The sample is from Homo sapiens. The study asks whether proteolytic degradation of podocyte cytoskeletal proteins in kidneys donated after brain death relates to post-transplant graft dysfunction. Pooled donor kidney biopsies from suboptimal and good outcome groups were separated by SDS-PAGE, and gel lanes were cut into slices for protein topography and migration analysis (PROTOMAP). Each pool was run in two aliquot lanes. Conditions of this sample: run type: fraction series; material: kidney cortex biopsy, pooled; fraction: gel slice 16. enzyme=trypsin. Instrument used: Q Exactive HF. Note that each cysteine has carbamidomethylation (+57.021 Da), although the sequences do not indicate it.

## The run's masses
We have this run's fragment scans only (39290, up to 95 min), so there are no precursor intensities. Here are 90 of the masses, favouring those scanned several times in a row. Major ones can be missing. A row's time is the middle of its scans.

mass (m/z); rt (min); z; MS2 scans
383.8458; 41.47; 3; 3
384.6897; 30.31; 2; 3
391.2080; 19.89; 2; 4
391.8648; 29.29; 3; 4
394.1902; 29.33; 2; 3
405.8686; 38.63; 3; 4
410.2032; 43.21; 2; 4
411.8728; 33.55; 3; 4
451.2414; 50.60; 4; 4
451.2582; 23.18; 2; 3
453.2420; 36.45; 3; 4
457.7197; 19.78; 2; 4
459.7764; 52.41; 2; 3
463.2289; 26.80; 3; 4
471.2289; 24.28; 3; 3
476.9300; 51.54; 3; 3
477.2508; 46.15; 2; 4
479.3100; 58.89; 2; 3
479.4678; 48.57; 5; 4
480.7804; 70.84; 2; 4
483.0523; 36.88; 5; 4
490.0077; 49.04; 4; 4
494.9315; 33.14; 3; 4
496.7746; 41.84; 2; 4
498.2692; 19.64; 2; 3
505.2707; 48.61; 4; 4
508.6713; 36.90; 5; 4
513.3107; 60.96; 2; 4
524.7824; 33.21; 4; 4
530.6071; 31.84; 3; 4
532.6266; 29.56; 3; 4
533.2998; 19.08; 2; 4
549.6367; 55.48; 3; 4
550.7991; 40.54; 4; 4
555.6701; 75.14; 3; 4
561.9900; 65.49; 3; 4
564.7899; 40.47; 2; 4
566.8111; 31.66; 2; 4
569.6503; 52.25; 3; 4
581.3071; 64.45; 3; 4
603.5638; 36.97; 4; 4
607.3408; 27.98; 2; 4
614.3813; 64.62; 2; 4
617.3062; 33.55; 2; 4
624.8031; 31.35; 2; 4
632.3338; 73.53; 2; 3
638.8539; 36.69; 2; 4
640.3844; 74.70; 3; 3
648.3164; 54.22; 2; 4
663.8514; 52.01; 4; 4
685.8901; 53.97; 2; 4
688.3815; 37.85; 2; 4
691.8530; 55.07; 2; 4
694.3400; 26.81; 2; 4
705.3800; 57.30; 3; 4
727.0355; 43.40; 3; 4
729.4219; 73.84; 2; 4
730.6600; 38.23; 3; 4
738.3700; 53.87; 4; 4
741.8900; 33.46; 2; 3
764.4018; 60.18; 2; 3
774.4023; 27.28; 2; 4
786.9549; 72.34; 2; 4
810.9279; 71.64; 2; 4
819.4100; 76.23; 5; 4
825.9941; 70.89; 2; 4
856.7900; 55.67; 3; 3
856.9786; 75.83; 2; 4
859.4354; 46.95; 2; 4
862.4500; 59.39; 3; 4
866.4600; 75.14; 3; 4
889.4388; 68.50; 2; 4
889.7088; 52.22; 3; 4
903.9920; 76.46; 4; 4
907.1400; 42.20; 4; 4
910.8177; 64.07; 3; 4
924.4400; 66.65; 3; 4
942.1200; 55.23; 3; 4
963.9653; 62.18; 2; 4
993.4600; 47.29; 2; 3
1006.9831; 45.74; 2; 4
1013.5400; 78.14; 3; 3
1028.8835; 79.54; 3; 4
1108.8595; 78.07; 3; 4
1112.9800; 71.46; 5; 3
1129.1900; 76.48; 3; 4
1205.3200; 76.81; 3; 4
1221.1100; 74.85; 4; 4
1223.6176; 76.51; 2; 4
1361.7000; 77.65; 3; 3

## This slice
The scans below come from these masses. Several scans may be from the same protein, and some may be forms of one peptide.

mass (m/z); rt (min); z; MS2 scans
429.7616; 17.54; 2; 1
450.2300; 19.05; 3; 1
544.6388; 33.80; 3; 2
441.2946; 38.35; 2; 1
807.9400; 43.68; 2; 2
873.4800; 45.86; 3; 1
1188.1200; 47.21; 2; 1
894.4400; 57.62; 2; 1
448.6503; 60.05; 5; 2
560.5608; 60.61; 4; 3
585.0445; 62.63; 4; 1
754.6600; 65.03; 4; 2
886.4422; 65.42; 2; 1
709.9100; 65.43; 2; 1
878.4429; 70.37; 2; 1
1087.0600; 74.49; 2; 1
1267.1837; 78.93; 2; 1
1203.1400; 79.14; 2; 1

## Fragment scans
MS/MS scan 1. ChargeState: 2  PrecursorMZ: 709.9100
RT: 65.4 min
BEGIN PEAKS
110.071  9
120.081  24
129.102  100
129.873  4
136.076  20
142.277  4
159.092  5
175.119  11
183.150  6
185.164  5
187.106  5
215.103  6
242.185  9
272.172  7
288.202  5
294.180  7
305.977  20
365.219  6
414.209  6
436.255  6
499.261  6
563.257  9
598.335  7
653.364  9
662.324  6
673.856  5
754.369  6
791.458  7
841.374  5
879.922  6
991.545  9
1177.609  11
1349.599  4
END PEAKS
Suggested sequence: IKWAEELIAAFK [probable, 90%]
Source protein: Citramalyl-CoA lyase, mitochondrial (CLYBL, Q8N0X4)
Annotated peaks:
| m/z | ion |
|---|---|
| 120.081 | imm. F |
| 129.102 | y1-18 |
| 159.092 | imm. W |
| 242.185 | b2 |
| 294.180 | y2 |
| 365.219 | y3 |
| 436.255 | y4 |
| 653.364 | y11^2 |
| 791.458 | y7 |
| 991.545 | y9 |
| 1177.609 | y10 |

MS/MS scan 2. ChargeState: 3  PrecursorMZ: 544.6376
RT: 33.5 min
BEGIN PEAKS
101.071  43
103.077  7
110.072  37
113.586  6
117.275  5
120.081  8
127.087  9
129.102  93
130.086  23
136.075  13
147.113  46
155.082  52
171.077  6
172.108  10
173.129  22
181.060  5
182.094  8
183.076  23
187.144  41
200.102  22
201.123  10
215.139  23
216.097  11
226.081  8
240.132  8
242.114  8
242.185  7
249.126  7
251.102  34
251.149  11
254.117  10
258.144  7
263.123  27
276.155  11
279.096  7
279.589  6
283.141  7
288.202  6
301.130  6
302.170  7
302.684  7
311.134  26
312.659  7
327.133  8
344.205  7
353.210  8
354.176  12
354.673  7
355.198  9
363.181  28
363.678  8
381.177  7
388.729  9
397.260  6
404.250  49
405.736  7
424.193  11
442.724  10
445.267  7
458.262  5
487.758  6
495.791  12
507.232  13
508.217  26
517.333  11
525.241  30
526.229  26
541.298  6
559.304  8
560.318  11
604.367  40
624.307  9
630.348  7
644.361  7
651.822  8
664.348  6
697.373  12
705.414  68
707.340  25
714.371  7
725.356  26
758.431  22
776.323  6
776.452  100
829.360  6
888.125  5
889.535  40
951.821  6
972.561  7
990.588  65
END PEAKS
Suggested sequence: QAQNTVTLATSIKEK [secure, 99%]
Source protein: Citramalyl-CoA lyase, mitochondrial (CLYBL, Q8N0X4)
Annotated peaks:
| m/z | ion |
|---|---|
| 101.071 | a1 |
| 129.102 | y1-18 |
| 130.086 | y1-17 |
| 147.113 | y1 |
| 172.108 | a2 |
| 173.129 | int(TV-28) |
| 182.094 | b2-18 |
| 183.076 | b2-17 |
| 187.144 | int(TL-28) |
| 200.102 | b2 |
| 201.123 | int(TV) |
| 215.139 | int(TL) |
| 216.097 | int(NT) |
| 242.185 | int(IK) |
| 258.144 | y2-18 |
| 276.155 | y2 |
| 302.170 | int(TVT) |
| 302.684 | y5^2 |
| 311.134 | b3-17 |
| 344.205 | y6-18^2 |
| 353.210 | y6^2 |
| 388.729 | y7^2 |
| 404.250 | y3 |
| 424.193 | b4-18 |
| 445.267 | y8^2 |
| 458.262 | int(SIKE) |
| 495.791 | y9^2 |
| 517.333 | y4 |
| 525.241 | b5-18 |
| 526.229 | b5-17 |
| 604.367 | y5 |
| 624.307 | b6-18 |
| 644.361 | y12-17^2 |
| 705.414 | y6 |
| 725.356 | b7-18 |
| 776.452 | y7 |
| 889.535 | y8 |
| 990.588 | y9 |

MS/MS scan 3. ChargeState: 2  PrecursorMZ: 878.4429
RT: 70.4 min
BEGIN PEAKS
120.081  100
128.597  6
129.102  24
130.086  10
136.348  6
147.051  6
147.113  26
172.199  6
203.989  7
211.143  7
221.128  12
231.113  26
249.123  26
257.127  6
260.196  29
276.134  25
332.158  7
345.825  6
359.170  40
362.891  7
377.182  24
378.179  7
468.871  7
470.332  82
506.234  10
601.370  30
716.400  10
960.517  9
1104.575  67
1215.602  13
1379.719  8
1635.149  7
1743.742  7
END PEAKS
Suggested sequence: GAFTFQGSMIDMPLLK [secure, 99%]
Source protein: Citramalyl-CoA lyase, mitochondrial (CLYBL, Q8N0X4)
Annotated peaks:
| m/z | ion |
|---|---|
| 120.081 | imm. F |
| 129.102 | y1-18 |
| 130.086 | y1-17 |
| 147.113 | y1 |
| 211.143 | int(PL) |
| 221.128 | int(FT-28) |
| 231.113 | int(FT-18) |
| 249.123 | int(FT) |
| 260.196 | y2 |
| 276.134 | b3 |
| 359.170 | b4-18 |
| 377.182 | b4 |
| 470.332 | y4 |
| 506.234 | b5-18 |
| 601.370 | y5 |
| 716.400 | y6 |
| 960.517 | y8 |
| 1104.575 | y10 |
| 1215.602 | y11-17 |
| 1379.719 | y12 |

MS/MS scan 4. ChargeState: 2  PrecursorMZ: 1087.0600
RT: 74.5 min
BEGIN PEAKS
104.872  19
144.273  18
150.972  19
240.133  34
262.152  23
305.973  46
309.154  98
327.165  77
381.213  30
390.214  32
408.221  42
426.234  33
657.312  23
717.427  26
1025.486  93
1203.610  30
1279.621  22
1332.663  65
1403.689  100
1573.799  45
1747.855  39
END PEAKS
Suggested sequence: (+26)-VNSVSSGLAEEDLETLLQSR [probable, 85%] / something unlisted [outside chance, 15%]
Source protein: Citramalyl-CoA lyase, mitochondrial (CLYBL, Q8N0X4)
Annotated peaks:
| m/z | ion |
|---|---|
| 240.133 | b2 |
| 262.152 | y2 |
| 309.154 | b3-18 |
| 327.165 | b3 |
| 390.214 | y3 |
| 408.221 | b4-18 |
| 426.234 | b4 |
| 657.312 | b7 |
| 717.427 | y6 |
| 1203.610 | y10 |
| 1332.663 | y11 |
| 1403.689 | y12 |
| 1573.799 | y14 |
| 1747.855 | y16 |

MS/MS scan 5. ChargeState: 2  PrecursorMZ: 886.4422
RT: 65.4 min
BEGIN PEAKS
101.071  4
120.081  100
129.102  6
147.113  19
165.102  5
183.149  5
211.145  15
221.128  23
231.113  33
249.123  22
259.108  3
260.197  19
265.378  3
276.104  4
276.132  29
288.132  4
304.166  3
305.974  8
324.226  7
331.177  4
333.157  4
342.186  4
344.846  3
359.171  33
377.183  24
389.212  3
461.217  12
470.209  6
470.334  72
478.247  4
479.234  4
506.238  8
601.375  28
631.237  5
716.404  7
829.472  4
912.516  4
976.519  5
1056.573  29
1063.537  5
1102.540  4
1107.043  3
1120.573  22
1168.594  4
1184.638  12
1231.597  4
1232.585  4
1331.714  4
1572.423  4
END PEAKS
Against scan 3, this peptide measures about 16.00 Da heavier. The peaks in common include that scan's b3, b4, y1, y2, y4, y5 and y6. Moved by the same mass: that scan's y8 to 976.519, y10 to 1120.573.
Suggested sequence: GAFTFQGSM(ox)IDMPLLK [secure, 99%]
Source protein: Citramalyl-CoA lyase, mitochondrial (CLYBL, Q8N0X4)
Annotated peaks:
| m/z | ion |
|---|---|
| 101.071 | a2 |
| 120.081 | imm. F |
| 129.102 | y1-18 |
| 147.113 | y1 |
| 183.149 | int(PL-28) |
| 211.145 | int(PL) |
| 221.128 | int(FT-28) |
| 231.113 | int(FT-18) |
| 249.123 | int(FT) |
| 260.197 | y2 |
| 276.132 | b3 |
| 324.226 | int(PLL) |
| 333.157 | int(FQG) |
| 342.186 | int(MPL) |
| 359.171 | b4-18 |
| 377.183 | b4 |
| 470.334 | y4 |
| 506.238 | b5-18 |
| 601.375 | y5 |
| 716.404 | y6 |
| 976.519 | y8 |
| 1056.573 | y10-64 |
| 1120.573 | y10 |
| 1184.638 | y11-64 |
| 1231.597 | y11-17 |

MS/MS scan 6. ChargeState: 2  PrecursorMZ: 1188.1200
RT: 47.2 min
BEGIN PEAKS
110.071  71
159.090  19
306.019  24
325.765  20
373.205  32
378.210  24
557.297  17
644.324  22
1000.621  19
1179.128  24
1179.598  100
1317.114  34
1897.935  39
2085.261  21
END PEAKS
Suggested sequence: QVIHPNQIAVVQEQFSPSPEK [uncertain, 60%] / something unlisted [uncertain, 40%]
Source protein: Citramalyl-CoA lyase, mitochondrial (CLYBL, Q8N0X4), if the peptide is right
Annotated peaks:
| m/z | ion |
|---|---|
| 110.071 | imm. H |
| 373.205 | y3 |
| 557.297 | y5 |
| 644.324 | y6 |
| 1179.128 | p-18^2 |
| 1179.598 | p-17^2 |
| 1897.935 | y17 |

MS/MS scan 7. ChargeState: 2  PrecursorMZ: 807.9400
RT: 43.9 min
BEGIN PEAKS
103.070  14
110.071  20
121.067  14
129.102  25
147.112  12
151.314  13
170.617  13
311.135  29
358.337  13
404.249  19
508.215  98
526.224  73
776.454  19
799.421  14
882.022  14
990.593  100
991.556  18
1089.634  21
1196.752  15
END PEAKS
Against scan 2, the neutral mass is about 17.03 Da lighter. Shared peaks include that scan's y1, y3, y7 and y9.
Suggested sequence: (pyro)-QAQNTVTLATSIKEK [probable, 90%]
Source protein: Citramalyl-CoA lyase, mitochondrial (CLYBL, Q8N0X4)
Annotated peaks:
| m/z | ion |
|---|---|
| 129.102 | y1-18 |
| 147.112 | y1 |
| 311.135 | b3 |
| 404.249 | y3 |
| 508.215 | b5-18 |
| 526.224 | b5 |
| 776.454 | y7 |
| 799.421 | p-17^2 |
| 990.593 | y9 |
| 1089.634 | y10 |

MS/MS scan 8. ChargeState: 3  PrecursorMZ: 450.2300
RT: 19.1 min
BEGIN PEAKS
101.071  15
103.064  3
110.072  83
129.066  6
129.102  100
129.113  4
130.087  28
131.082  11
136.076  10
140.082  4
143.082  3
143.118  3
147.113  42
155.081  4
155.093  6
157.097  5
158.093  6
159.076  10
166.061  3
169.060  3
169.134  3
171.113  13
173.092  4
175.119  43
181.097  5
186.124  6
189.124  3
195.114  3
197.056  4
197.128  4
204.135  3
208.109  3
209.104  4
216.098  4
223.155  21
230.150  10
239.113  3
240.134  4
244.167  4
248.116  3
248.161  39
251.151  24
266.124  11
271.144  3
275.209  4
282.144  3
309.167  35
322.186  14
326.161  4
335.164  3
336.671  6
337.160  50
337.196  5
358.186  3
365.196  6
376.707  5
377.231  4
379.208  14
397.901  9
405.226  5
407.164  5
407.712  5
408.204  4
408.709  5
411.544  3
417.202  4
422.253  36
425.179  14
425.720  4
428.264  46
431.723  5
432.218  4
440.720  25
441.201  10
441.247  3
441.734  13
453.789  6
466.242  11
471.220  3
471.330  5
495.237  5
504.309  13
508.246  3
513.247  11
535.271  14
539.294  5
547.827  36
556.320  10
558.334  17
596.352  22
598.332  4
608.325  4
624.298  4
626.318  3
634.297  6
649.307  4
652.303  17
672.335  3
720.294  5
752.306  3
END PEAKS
Suggested sequence: unassigned

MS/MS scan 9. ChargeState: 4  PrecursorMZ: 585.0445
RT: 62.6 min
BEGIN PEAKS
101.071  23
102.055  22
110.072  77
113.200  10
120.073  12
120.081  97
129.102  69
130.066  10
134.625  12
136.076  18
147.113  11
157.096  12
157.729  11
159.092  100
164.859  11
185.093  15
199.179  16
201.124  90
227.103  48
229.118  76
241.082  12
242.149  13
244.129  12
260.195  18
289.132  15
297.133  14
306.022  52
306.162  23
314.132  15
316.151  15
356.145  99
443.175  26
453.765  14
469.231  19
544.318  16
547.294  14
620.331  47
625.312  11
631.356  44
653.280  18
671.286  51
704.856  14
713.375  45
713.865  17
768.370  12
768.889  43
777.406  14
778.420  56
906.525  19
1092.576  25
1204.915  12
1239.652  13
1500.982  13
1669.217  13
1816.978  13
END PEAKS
Suggested sequence: VESPEEIQWFADKFSFHLK [secure, 99%]
Source protein: Citramalyl-CoA lyase, mitochondrial (CLYBL, Q8N0X4)
Annotated peaks:
| m/z | ion |
|---|---|
| 101.071 | imm. Q |
| 102.055 | imm. E |
| 110.072 | imm. H |
| 120.081 | imm. F |
| 129.102 | y1-18 |
| 147.113 | y1 |
| 157.096 | int(SP-28) |
| 159.092 | imm. W |
| 185.093 | int(SP) |
| 201.124 | a2 |
| 227.103 | int(PE) |
| 229.118 | b2 |
| 242.149 | int(IQ) |
| 244.129 | int(DK) |
| 260.195 | y2 |
| 314.132 | int(ESP) |
| 316.151 | b3 |
| 356.145 | int(PEE) |
| 443.175 | int(ESPE) |
| 453.765 | y7^2 |
| 469.231 | int(PEEI) |
| 544.318 | y4 |
| 620.331 | y10^2 |
| 631.356 | y5 |
| 653.280 | b6-18 |
| 671.286 | b6 |
| 704.856 | y11-17^2 |
| 713.375 | y11^2 |
| 768.889 | y12-17^2 |
| 777.406 | y12^2 |
| 778.420 | y6 |
| 906.525 | y7 |
| 1092.576 | y9 |
| 1239.652 | y10 |

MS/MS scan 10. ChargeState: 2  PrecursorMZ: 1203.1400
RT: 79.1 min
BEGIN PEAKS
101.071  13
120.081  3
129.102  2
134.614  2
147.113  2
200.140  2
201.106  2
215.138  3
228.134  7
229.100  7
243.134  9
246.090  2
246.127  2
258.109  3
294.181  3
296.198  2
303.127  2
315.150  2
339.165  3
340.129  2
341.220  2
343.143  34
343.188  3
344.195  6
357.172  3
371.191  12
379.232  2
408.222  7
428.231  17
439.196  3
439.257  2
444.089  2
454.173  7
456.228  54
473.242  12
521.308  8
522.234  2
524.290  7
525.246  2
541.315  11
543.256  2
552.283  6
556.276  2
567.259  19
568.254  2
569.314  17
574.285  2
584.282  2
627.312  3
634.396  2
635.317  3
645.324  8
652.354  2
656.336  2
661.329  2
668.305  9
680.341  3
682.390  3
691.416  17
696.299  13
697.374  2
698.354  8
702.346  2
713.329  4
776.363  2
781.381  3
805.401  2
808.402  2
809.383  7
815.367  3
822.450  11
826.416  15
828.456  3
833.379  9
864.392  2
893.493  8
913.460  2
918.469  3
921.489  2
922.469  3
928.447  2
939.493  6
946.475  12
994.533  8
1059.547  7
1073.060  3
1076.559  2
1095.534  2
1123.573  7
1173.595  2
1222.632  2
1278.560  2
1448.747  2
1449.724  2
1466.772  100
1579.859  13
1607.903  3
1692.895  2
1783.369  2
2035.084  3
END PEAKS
Suggested sequence: LEQPMNLIPFVETAMGLLNFK [secure, 99%]
Source protein: Citramalyl-CoA lyase, mitochondrial (CLYBL, Q8N0X4)
Annotated peaks:
| m/z | ion |
|---|---|
| 101.071 | imm. Q |
| 120.081 | imm. F |
| 129.102 | y1-18 |
| 147.113 | y1 |
| 200.140 | int(NL-28) |
| 201.106 | int(PM-28) |
| 215.138 | a2 |
| 228.134 | int(NL) |
| 229.100 | int(PM) |
| 243.134 | b2 |
| 246.090 | int(MN) |
| 258.109 | int(EQ) |
| 294.181 | y2 |
| 341.220 | int(NLI) |
| 343.143 | int(PMN) |
| 344.195 | int(PFV) |
| 371.191 | b3 |
| 408.222 | y3 |
| 456.228 | int(PMNL) |
| 473.242 | int(PFVE) |
| 521.308 | y4 |
| 569.314 | int(PMNLI) |
| 574.285 | int(PFVET) |
| 634.396 | y5 |
| 645.324 | int(PFVETA) |
| 691.416 | y6 |
| 696.299 | b6-17 |
| 713.329 | b6 |
| 808.402 | b7-18 |
| 809.383 | b7-17 |
| 822.450 | y7 |
| 826.416 | b7 |
| 893.493 | y8 |
| 921.489 | b8-18 |
| 922.469 | b8-17 |
| 939.493 | b8 |
| 994.533 | y9 |
| 1073.060 | y19-18^2 |
| 1123.573 | y10 |
| 1222.632 | y11 |
| 1448.747 | y13-18 |
| 1449.724 | y13-17 |
| 1466.772 | y13 |
| 1579.859 | y14 |
| 2035.084 | y18 |

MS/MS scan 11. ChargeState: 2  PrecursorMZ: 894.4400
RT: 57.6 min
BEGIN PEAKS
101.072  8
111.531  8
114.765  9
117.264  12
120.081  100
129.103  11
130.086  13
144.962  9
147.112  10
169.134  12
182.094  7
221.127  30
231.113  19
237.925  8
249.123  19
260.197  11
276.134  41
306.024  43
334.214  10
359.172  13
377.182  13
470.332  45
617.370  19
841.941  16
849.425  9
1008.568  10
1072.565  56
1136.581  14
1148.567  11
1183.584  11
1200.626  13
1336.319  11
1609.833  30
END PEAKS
Relative to scan 5, this peptide measures about 16.00 Da heavier. The peaks in common include scan 5's b3, b4, y1, y2 and y4. Moved by the same mass: scan 5's y5 to 617.370, y10 to 1136.581.
Suggested sequence: GAFTFQGSM(ox)IDM(ox)PLLK [probable, 90%]
Source protein: Citramalyl-CoA lyase, mitochondrial (CLYBL, Q8N0X4)
Annotated peaks:
| m/z | ion |
|---|---|
| 101.072 | a2 |
| 120.081 | imm. F |
| 129.103 | y1-18 |
| 130.086 | y1-17 |
| 147.112 | y1 |
| 221.127 | int(FT-28) |
| 231.113 | int(FT-18) |
| 249.123 | int(FT) |
| 260.197 | y2 |
| 276.134 | b3 |
| 359.172 | b4-18 |
| 377.182 | b4 |
| 470.332 | y4 |
| 617.370 | y5 |
| 1072.565 | y10-64 |
| 1136.581 | y10 |
| 1200.626 | y11-64 |

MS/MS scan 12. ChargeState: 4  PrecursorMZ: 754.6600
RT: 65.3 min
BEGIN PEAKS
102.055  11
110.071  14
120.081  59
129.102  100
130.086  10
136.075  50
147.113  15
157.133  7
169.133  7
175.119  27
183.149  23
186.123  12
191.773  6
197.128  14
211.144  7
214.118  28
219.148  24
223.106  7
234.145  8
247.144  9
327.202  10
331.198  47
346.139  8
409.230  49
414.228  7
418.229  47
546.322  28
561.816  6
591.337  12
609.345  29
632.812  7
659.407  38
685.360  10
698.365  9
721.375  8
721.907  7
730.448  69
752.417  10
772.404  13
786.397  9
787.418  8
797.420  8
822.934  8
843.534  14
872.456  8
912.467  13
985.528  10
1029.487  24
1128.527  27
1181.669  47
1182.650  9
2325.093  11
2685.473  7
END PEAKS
Suggested sequence: not identified

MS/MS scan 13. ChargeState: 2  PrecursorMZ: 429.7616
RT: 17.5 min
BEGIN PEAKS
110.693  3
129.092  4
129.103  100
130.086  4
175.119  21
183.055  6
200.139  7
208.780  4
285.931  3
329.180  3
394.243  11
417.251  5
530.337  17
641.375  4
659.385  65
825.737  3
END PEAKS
Suggested sequence: AKELNKR [probable, 85%] / something unlisted [outside chance, 15%]
Annotated peaks:
| m/z | ion |
|---|---|
| 175.119 | y1 |
| 200.139 | b2 |
| 329.180 | b3 |
| 394.243 | y6^2 |
| 417.251 | y3 |
| 530.337 | y4 |
| 641.375 | y5-18 |
| 659.385 | y5 |

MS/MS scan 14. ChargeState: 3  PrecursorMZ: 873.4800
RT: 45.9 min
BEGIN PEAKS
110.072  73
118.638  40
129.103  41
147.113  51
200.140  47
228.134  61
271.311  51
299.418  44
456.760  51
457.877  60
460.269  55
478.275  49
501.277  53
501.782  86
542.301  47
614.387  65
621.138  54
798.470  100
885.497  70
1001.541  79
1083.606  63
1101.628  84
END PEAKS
Suggested sequence: QVIHPNQIAVVQEQFSPSPEKIK isolated at M+2 [probable, 85%] / something unlisted [outside chance, 15%]
Source protein: Citramalyl-CoA lyase, mitochondrial (CLYBL, Q8N0X4)
Annotated peaks:
| m/z | ion |
|---|---|
| 110.072 | imm. H |
| 129.103 | y1-18 |
| 147.113 | y1 |
| 200.140 | a2 |
| 228.134 | b2 |
| 456.760 | b8-18^2 |
| 460.269 | b4-18 |
| 478.275 | b4 |
| 501.277 | b9^2 |
| 501.782 | b9^2+i |
| 542.301 | b10-17^2 |
| 614.387 | y5 |
| 798.470 | y7 |
| 885.497 | y8 |
| 1001.541 | b9 |
| 1083.606 | b10-17 |

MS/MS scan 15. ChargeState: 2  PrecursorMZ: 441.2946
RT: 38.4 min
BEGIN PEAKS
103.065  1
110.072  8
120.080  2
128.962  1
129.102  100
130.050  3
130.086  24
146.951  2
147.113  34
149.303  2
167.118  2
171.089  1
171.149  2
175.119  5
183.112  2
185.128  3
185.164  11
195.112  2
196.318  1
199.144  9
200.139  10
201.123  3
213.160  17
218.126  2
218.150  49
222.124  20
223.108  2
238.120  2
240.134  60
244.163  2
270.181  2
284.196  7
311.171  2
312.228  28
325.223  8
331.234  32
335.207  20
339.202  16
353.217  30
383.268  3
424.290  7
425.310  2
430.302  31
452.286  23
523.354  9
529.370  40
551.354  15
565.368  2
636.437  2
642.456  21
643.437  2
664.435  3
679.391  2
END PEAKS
Suggested sequence: (pyro)-QKIVVIAK [secure, 99%]
Source protein: Citramalyl-CoA lyase, mitochondrial (CLYBL, Q8N0X4)
Annotated peaks:
| m/z | ion |
|---|---|
| 129.102 | y1-18 |
| 130.086 | y1-17 |
| 147.113 | y1 |
| 171.149 | int(VV-28) |
| 185.128 | int(IA) |
| 185.164 | int(IV-28) |
| 199.144 | int(VV) |
| 200.139 | y2-18 |
| 201.123 | y2-17 |
| 213.160 | int(IV) |
| 218.150 | y2 |
| 222.124 | b2-18 |
| 223.108 | b2-17 |
| 240.134 | b2 |
| 284.196 | int(VIA) |
| 312.228 | int(IVV) |
| 325.223 | a3 |
| 331.234 | y3 |
| 335.207 | b3-18 |
| 353.217 | b3 |
| 383.268 | int(VVIA) |
| 424.290 | a4 |
| 425.310 | int(IVVI) |
| 430.302 | y4 |
| 452.286 | b4 |
| 529.370 | y5 |
| 551.354 | b5 |
| 642.456 | y6 |
| 664.435 | b6 |

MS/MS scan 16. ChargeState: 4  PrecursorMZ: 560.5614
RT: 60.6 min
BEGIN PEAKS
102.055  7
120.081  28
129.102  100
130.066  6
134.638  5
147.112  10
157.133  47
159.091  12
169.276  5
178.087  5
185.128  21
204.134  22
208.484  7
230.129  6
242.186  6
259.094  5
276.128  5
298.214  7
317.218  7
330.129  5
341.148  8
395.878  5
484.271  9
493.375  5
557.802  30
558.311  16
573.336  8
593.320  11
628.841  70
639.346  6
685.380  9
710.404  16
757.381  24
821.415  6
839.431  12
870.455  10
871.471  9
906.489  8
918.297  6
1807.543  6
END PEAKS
Suggested sequence: IKWAEELIAAFKEHQQLGK [secure, 99%]
Source protein: Citramalyl-CoA lyase, mitochondrial (CLYBL, Q8N0X4)
Annotated peaks:
| m/z | ion |
|---|---|
| 102.055 | imm. E |
| 120.081 | imm. F |
| 129.102 | y1-18 |
| 147.112 | y1 |
| 157.133 | int(IA-28) |
| 159.091 | imm. W |
| 185.128 | int(IA) |
| 204.134 | y2 |
| 242.186 | b2 |
| 298.214 | int(LIA) |
| 317.218 | y3 |
| 330.129 | int(AEE) |
| 395.878 | y10^3 |
| 484.271 | y8^2 |
| 557.802 | y9^2 |
| 573.336 | y5 |
| 593.320 | y10^2 |
| 628.841 | y11^2 |
| 685.380 | y12^2 |
| 710.404 | y6 |
| 757.381 | b6 |
| 821.415 | y7-18 |
| 839.431 | y7 |
| 870.455 | b7 |
| 906.489 | y16^2 |

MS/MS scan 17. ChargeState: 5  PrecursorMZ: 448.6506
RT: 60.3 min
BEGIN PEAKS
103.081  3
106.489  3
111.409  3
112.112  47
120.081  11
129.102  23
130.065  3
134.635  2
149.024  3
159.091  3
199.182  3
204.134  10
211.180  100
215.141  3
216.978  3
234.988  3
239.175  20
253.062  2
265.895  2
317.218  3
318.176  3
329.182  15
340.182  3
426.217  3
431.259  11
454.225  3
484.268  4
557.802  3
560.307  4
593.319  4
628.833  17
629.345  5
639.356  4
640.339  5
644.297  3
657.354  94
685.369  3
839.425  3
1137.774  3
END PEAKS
Same neutral mass as scan 16, in a different charge state and at about the same time. The peaks in common include that scan's y2, y3, y7, y8^2, y9^2, y10^2 and y11^2.
Suggested sequence: IKWAEELIAAFKEHQQLGK [probable, 90%]
Source protein: Citramalyl-CoA lyase, mitochondrial (CLYBL, Q8N0X4)
Annotated peaks:
| m/z | ion |
|---|---|
| 120.081 | imm. F |
| 129.102 | y1-18 |
| 159.091 | imm. W |
| 204.134 | y2 |
| 317.218 | y3 |
| 484.268 | y8^2 |
| 557.802 | y9^2 |
| 593.319 | y10^2 |
| 628.833 | y11^2 |
| 839.425 | y7 |

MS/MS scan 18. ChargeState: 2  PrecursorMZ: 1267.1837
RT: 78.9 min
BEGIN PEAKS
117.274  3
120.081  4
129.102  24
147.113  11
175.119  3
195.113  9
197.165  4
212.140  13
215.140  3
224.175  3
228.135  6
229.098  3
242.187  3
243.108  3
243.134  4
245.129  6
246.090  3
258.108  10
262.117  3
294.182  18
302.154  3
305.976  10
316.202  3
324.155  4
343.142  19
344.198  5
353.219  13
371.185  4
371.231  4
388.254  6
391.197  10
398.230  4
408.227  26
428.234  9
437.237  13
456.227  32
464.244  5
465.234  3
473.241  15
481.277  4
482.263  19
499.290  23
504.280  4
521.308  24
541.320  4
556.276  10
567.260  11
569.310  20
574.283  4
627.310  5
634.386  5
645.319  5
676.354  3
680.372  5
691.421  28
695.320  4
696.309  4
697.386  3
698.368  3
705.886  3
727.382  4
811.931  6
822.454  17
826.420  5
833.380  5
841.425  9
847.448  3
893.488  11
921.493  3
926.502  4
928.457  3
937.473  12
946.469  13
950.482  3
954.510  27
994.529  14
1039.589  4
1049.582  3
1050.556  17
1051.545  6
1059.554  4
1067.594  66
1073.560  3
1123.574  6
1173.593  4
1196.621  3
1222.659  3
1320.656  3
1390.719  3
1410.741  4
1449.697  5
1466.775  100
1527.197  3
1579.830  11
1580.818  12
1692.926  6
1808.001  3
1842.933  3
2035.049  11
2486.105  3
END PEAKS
Compared with scan 10, this peptide measures about 128.09 Da heavier. Shared peaks include scan 10's y7, y8, y9, y10, y11, y13, y14 and y18. Moved by the same mass: scan 10's b2 to 371.231 (b3 here), b3 to 499.290 (b4 here), b6 to 841.425 (b7 here), b7 to 954.510 (b8 here), b8 to 1067.594 (b9 here).
Suggested sequence: KLEQPMNLIPFVETAMGLLNFK [secure, 99%]
Source protein: Citramalyl-CoA lyase, mitochondrial (CLYBL, Q8N0X4)
Annotated peaks:
| m/z | ion |
|---|---|
| 120.081 | imm. F |
| 129.102 | y1-18 |
| 147.113 | y1 |
| 215.140 | int(LE-28) |
| 224.175 | b2-18 |
| 228.135 | int(NL) |
| 229.098 | int(PM) |
| 242.187 | b2 |
| 243.134 | int(LE) |
| 245.129 | int(PF) |
| 246.090 | int(MN) |
| 258.108 | int(EQ) |
| 262.117 | int(NF) |
| 294.182 | y2 |
| 302.154 | int(MGL) |
| 343.142 | int(PMN) |
| 344.198 | int(PFV) |
| 353.219 | b3-18 |
| 371.231 | b3 |
| 391.197 | y3-17 |
| 408.227 | y3 |
| 456.227 | int(PMNL) |
| 473.241 | int(PFVE) |
| 481.277 | b4-18 |
| 482.263 | b4-17 |
| 499.290 | b4 |
| 504.280 | y4-17 |
| 521.308 | y4 |
| 569.310 | int(PMNLI) |
| 574.283 | int(PFVET) |
| 634.386 | y5 |
| 676.354 | y12-18^2 |
| 691.421 | y6 |
| 697.386 | b12-17^2 |
| 705.886 | b12^2 |
| 727.382 | b6 |
| 811.931 | b14-18^2 |
| 822.454 | y7 |
| 841.425 | b7 |
| 847.448 | b15-18^2 |
| 893.488 | y8 |
| 937.473 | b8-17 |
| 950.482 | b17^2 |
| 954.510 | b8 |
| 994.529 | y9 |
| 1049.582 | b9-18 |
| 1050.556 | b9-17 |
| 1067.594 | b9 |
| 1073.560 | y19-17^2 |
| 1123.574 | y10 |
| 1222.659 | y11 |
| 1466.775 | y13 |
| 1579.830 | y14 |
| 1692.926 | y15 |
| 1842.933 | b16 |
| 2035.049 | y18 |

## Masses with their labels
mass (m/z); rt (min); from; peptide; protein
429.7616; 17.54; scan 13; AKELNKR; -
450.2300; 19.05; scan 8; unknown; -
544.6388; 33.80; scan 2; QAQNTVTLATSIKEK; CLYBL
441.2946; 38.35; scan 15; (pyro)-QKIVVIAK; CLYBL
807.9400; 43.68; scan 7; (pyro)-QAQNTVTLATSIKEK; CLYBL
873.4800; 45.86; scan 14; QVIHPNQIAVVQEQFSPSPEKIK isolated at M+2; CLYBL
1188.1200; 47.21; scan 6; QVIHPNQIAVVQEQFSPSPEK (uncertain); CLYBL, if the peptide is right
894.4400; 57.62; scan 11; GAFTFQGSM(ox)IDM(ox)PLLK; CLYBL
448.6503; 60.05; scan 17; IKWAEELIAAFKEHQQLGK; CLYBL
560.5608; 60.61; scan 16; IKWAEELIAAFKEHQQLGK; CLYBL
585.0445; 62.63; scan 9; VESPEEIQWFADKFSFHLK; CLYBL
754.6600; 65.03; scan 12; unknown; -
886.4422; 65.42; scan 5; GAFTFQGSM(ox)IDMPLLK; CLYBL
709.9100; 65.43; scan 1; IKWAEELIAAFK; CLYBL
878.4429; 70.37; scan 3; GAFTFQGSMIDMPLLK; CLYBL
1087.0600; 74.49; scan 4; (+26)-VNSVSSGLAEEDLETLLQSR; CLYBL
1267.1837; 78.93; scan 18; KLEQPMNLIPFVETAMGLLNFK; CLYBL
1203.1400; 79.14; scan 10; LEQPMNLIPFVETAMGLLNFK; CLYBL

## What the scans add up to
- Scans 1, 2, 3, 4, 5, 7, 9, 10, 11, 14, 15, 16, 17 and 18: 10 peptides of Citramalyl-CoA lyase, mitochondrial (CLYBL, Q8N0X4). These scans cover residues 108-127, 138-156, 159-180, 227-234 and 270-340 of its 340 residues. Scan 6 may belong here too.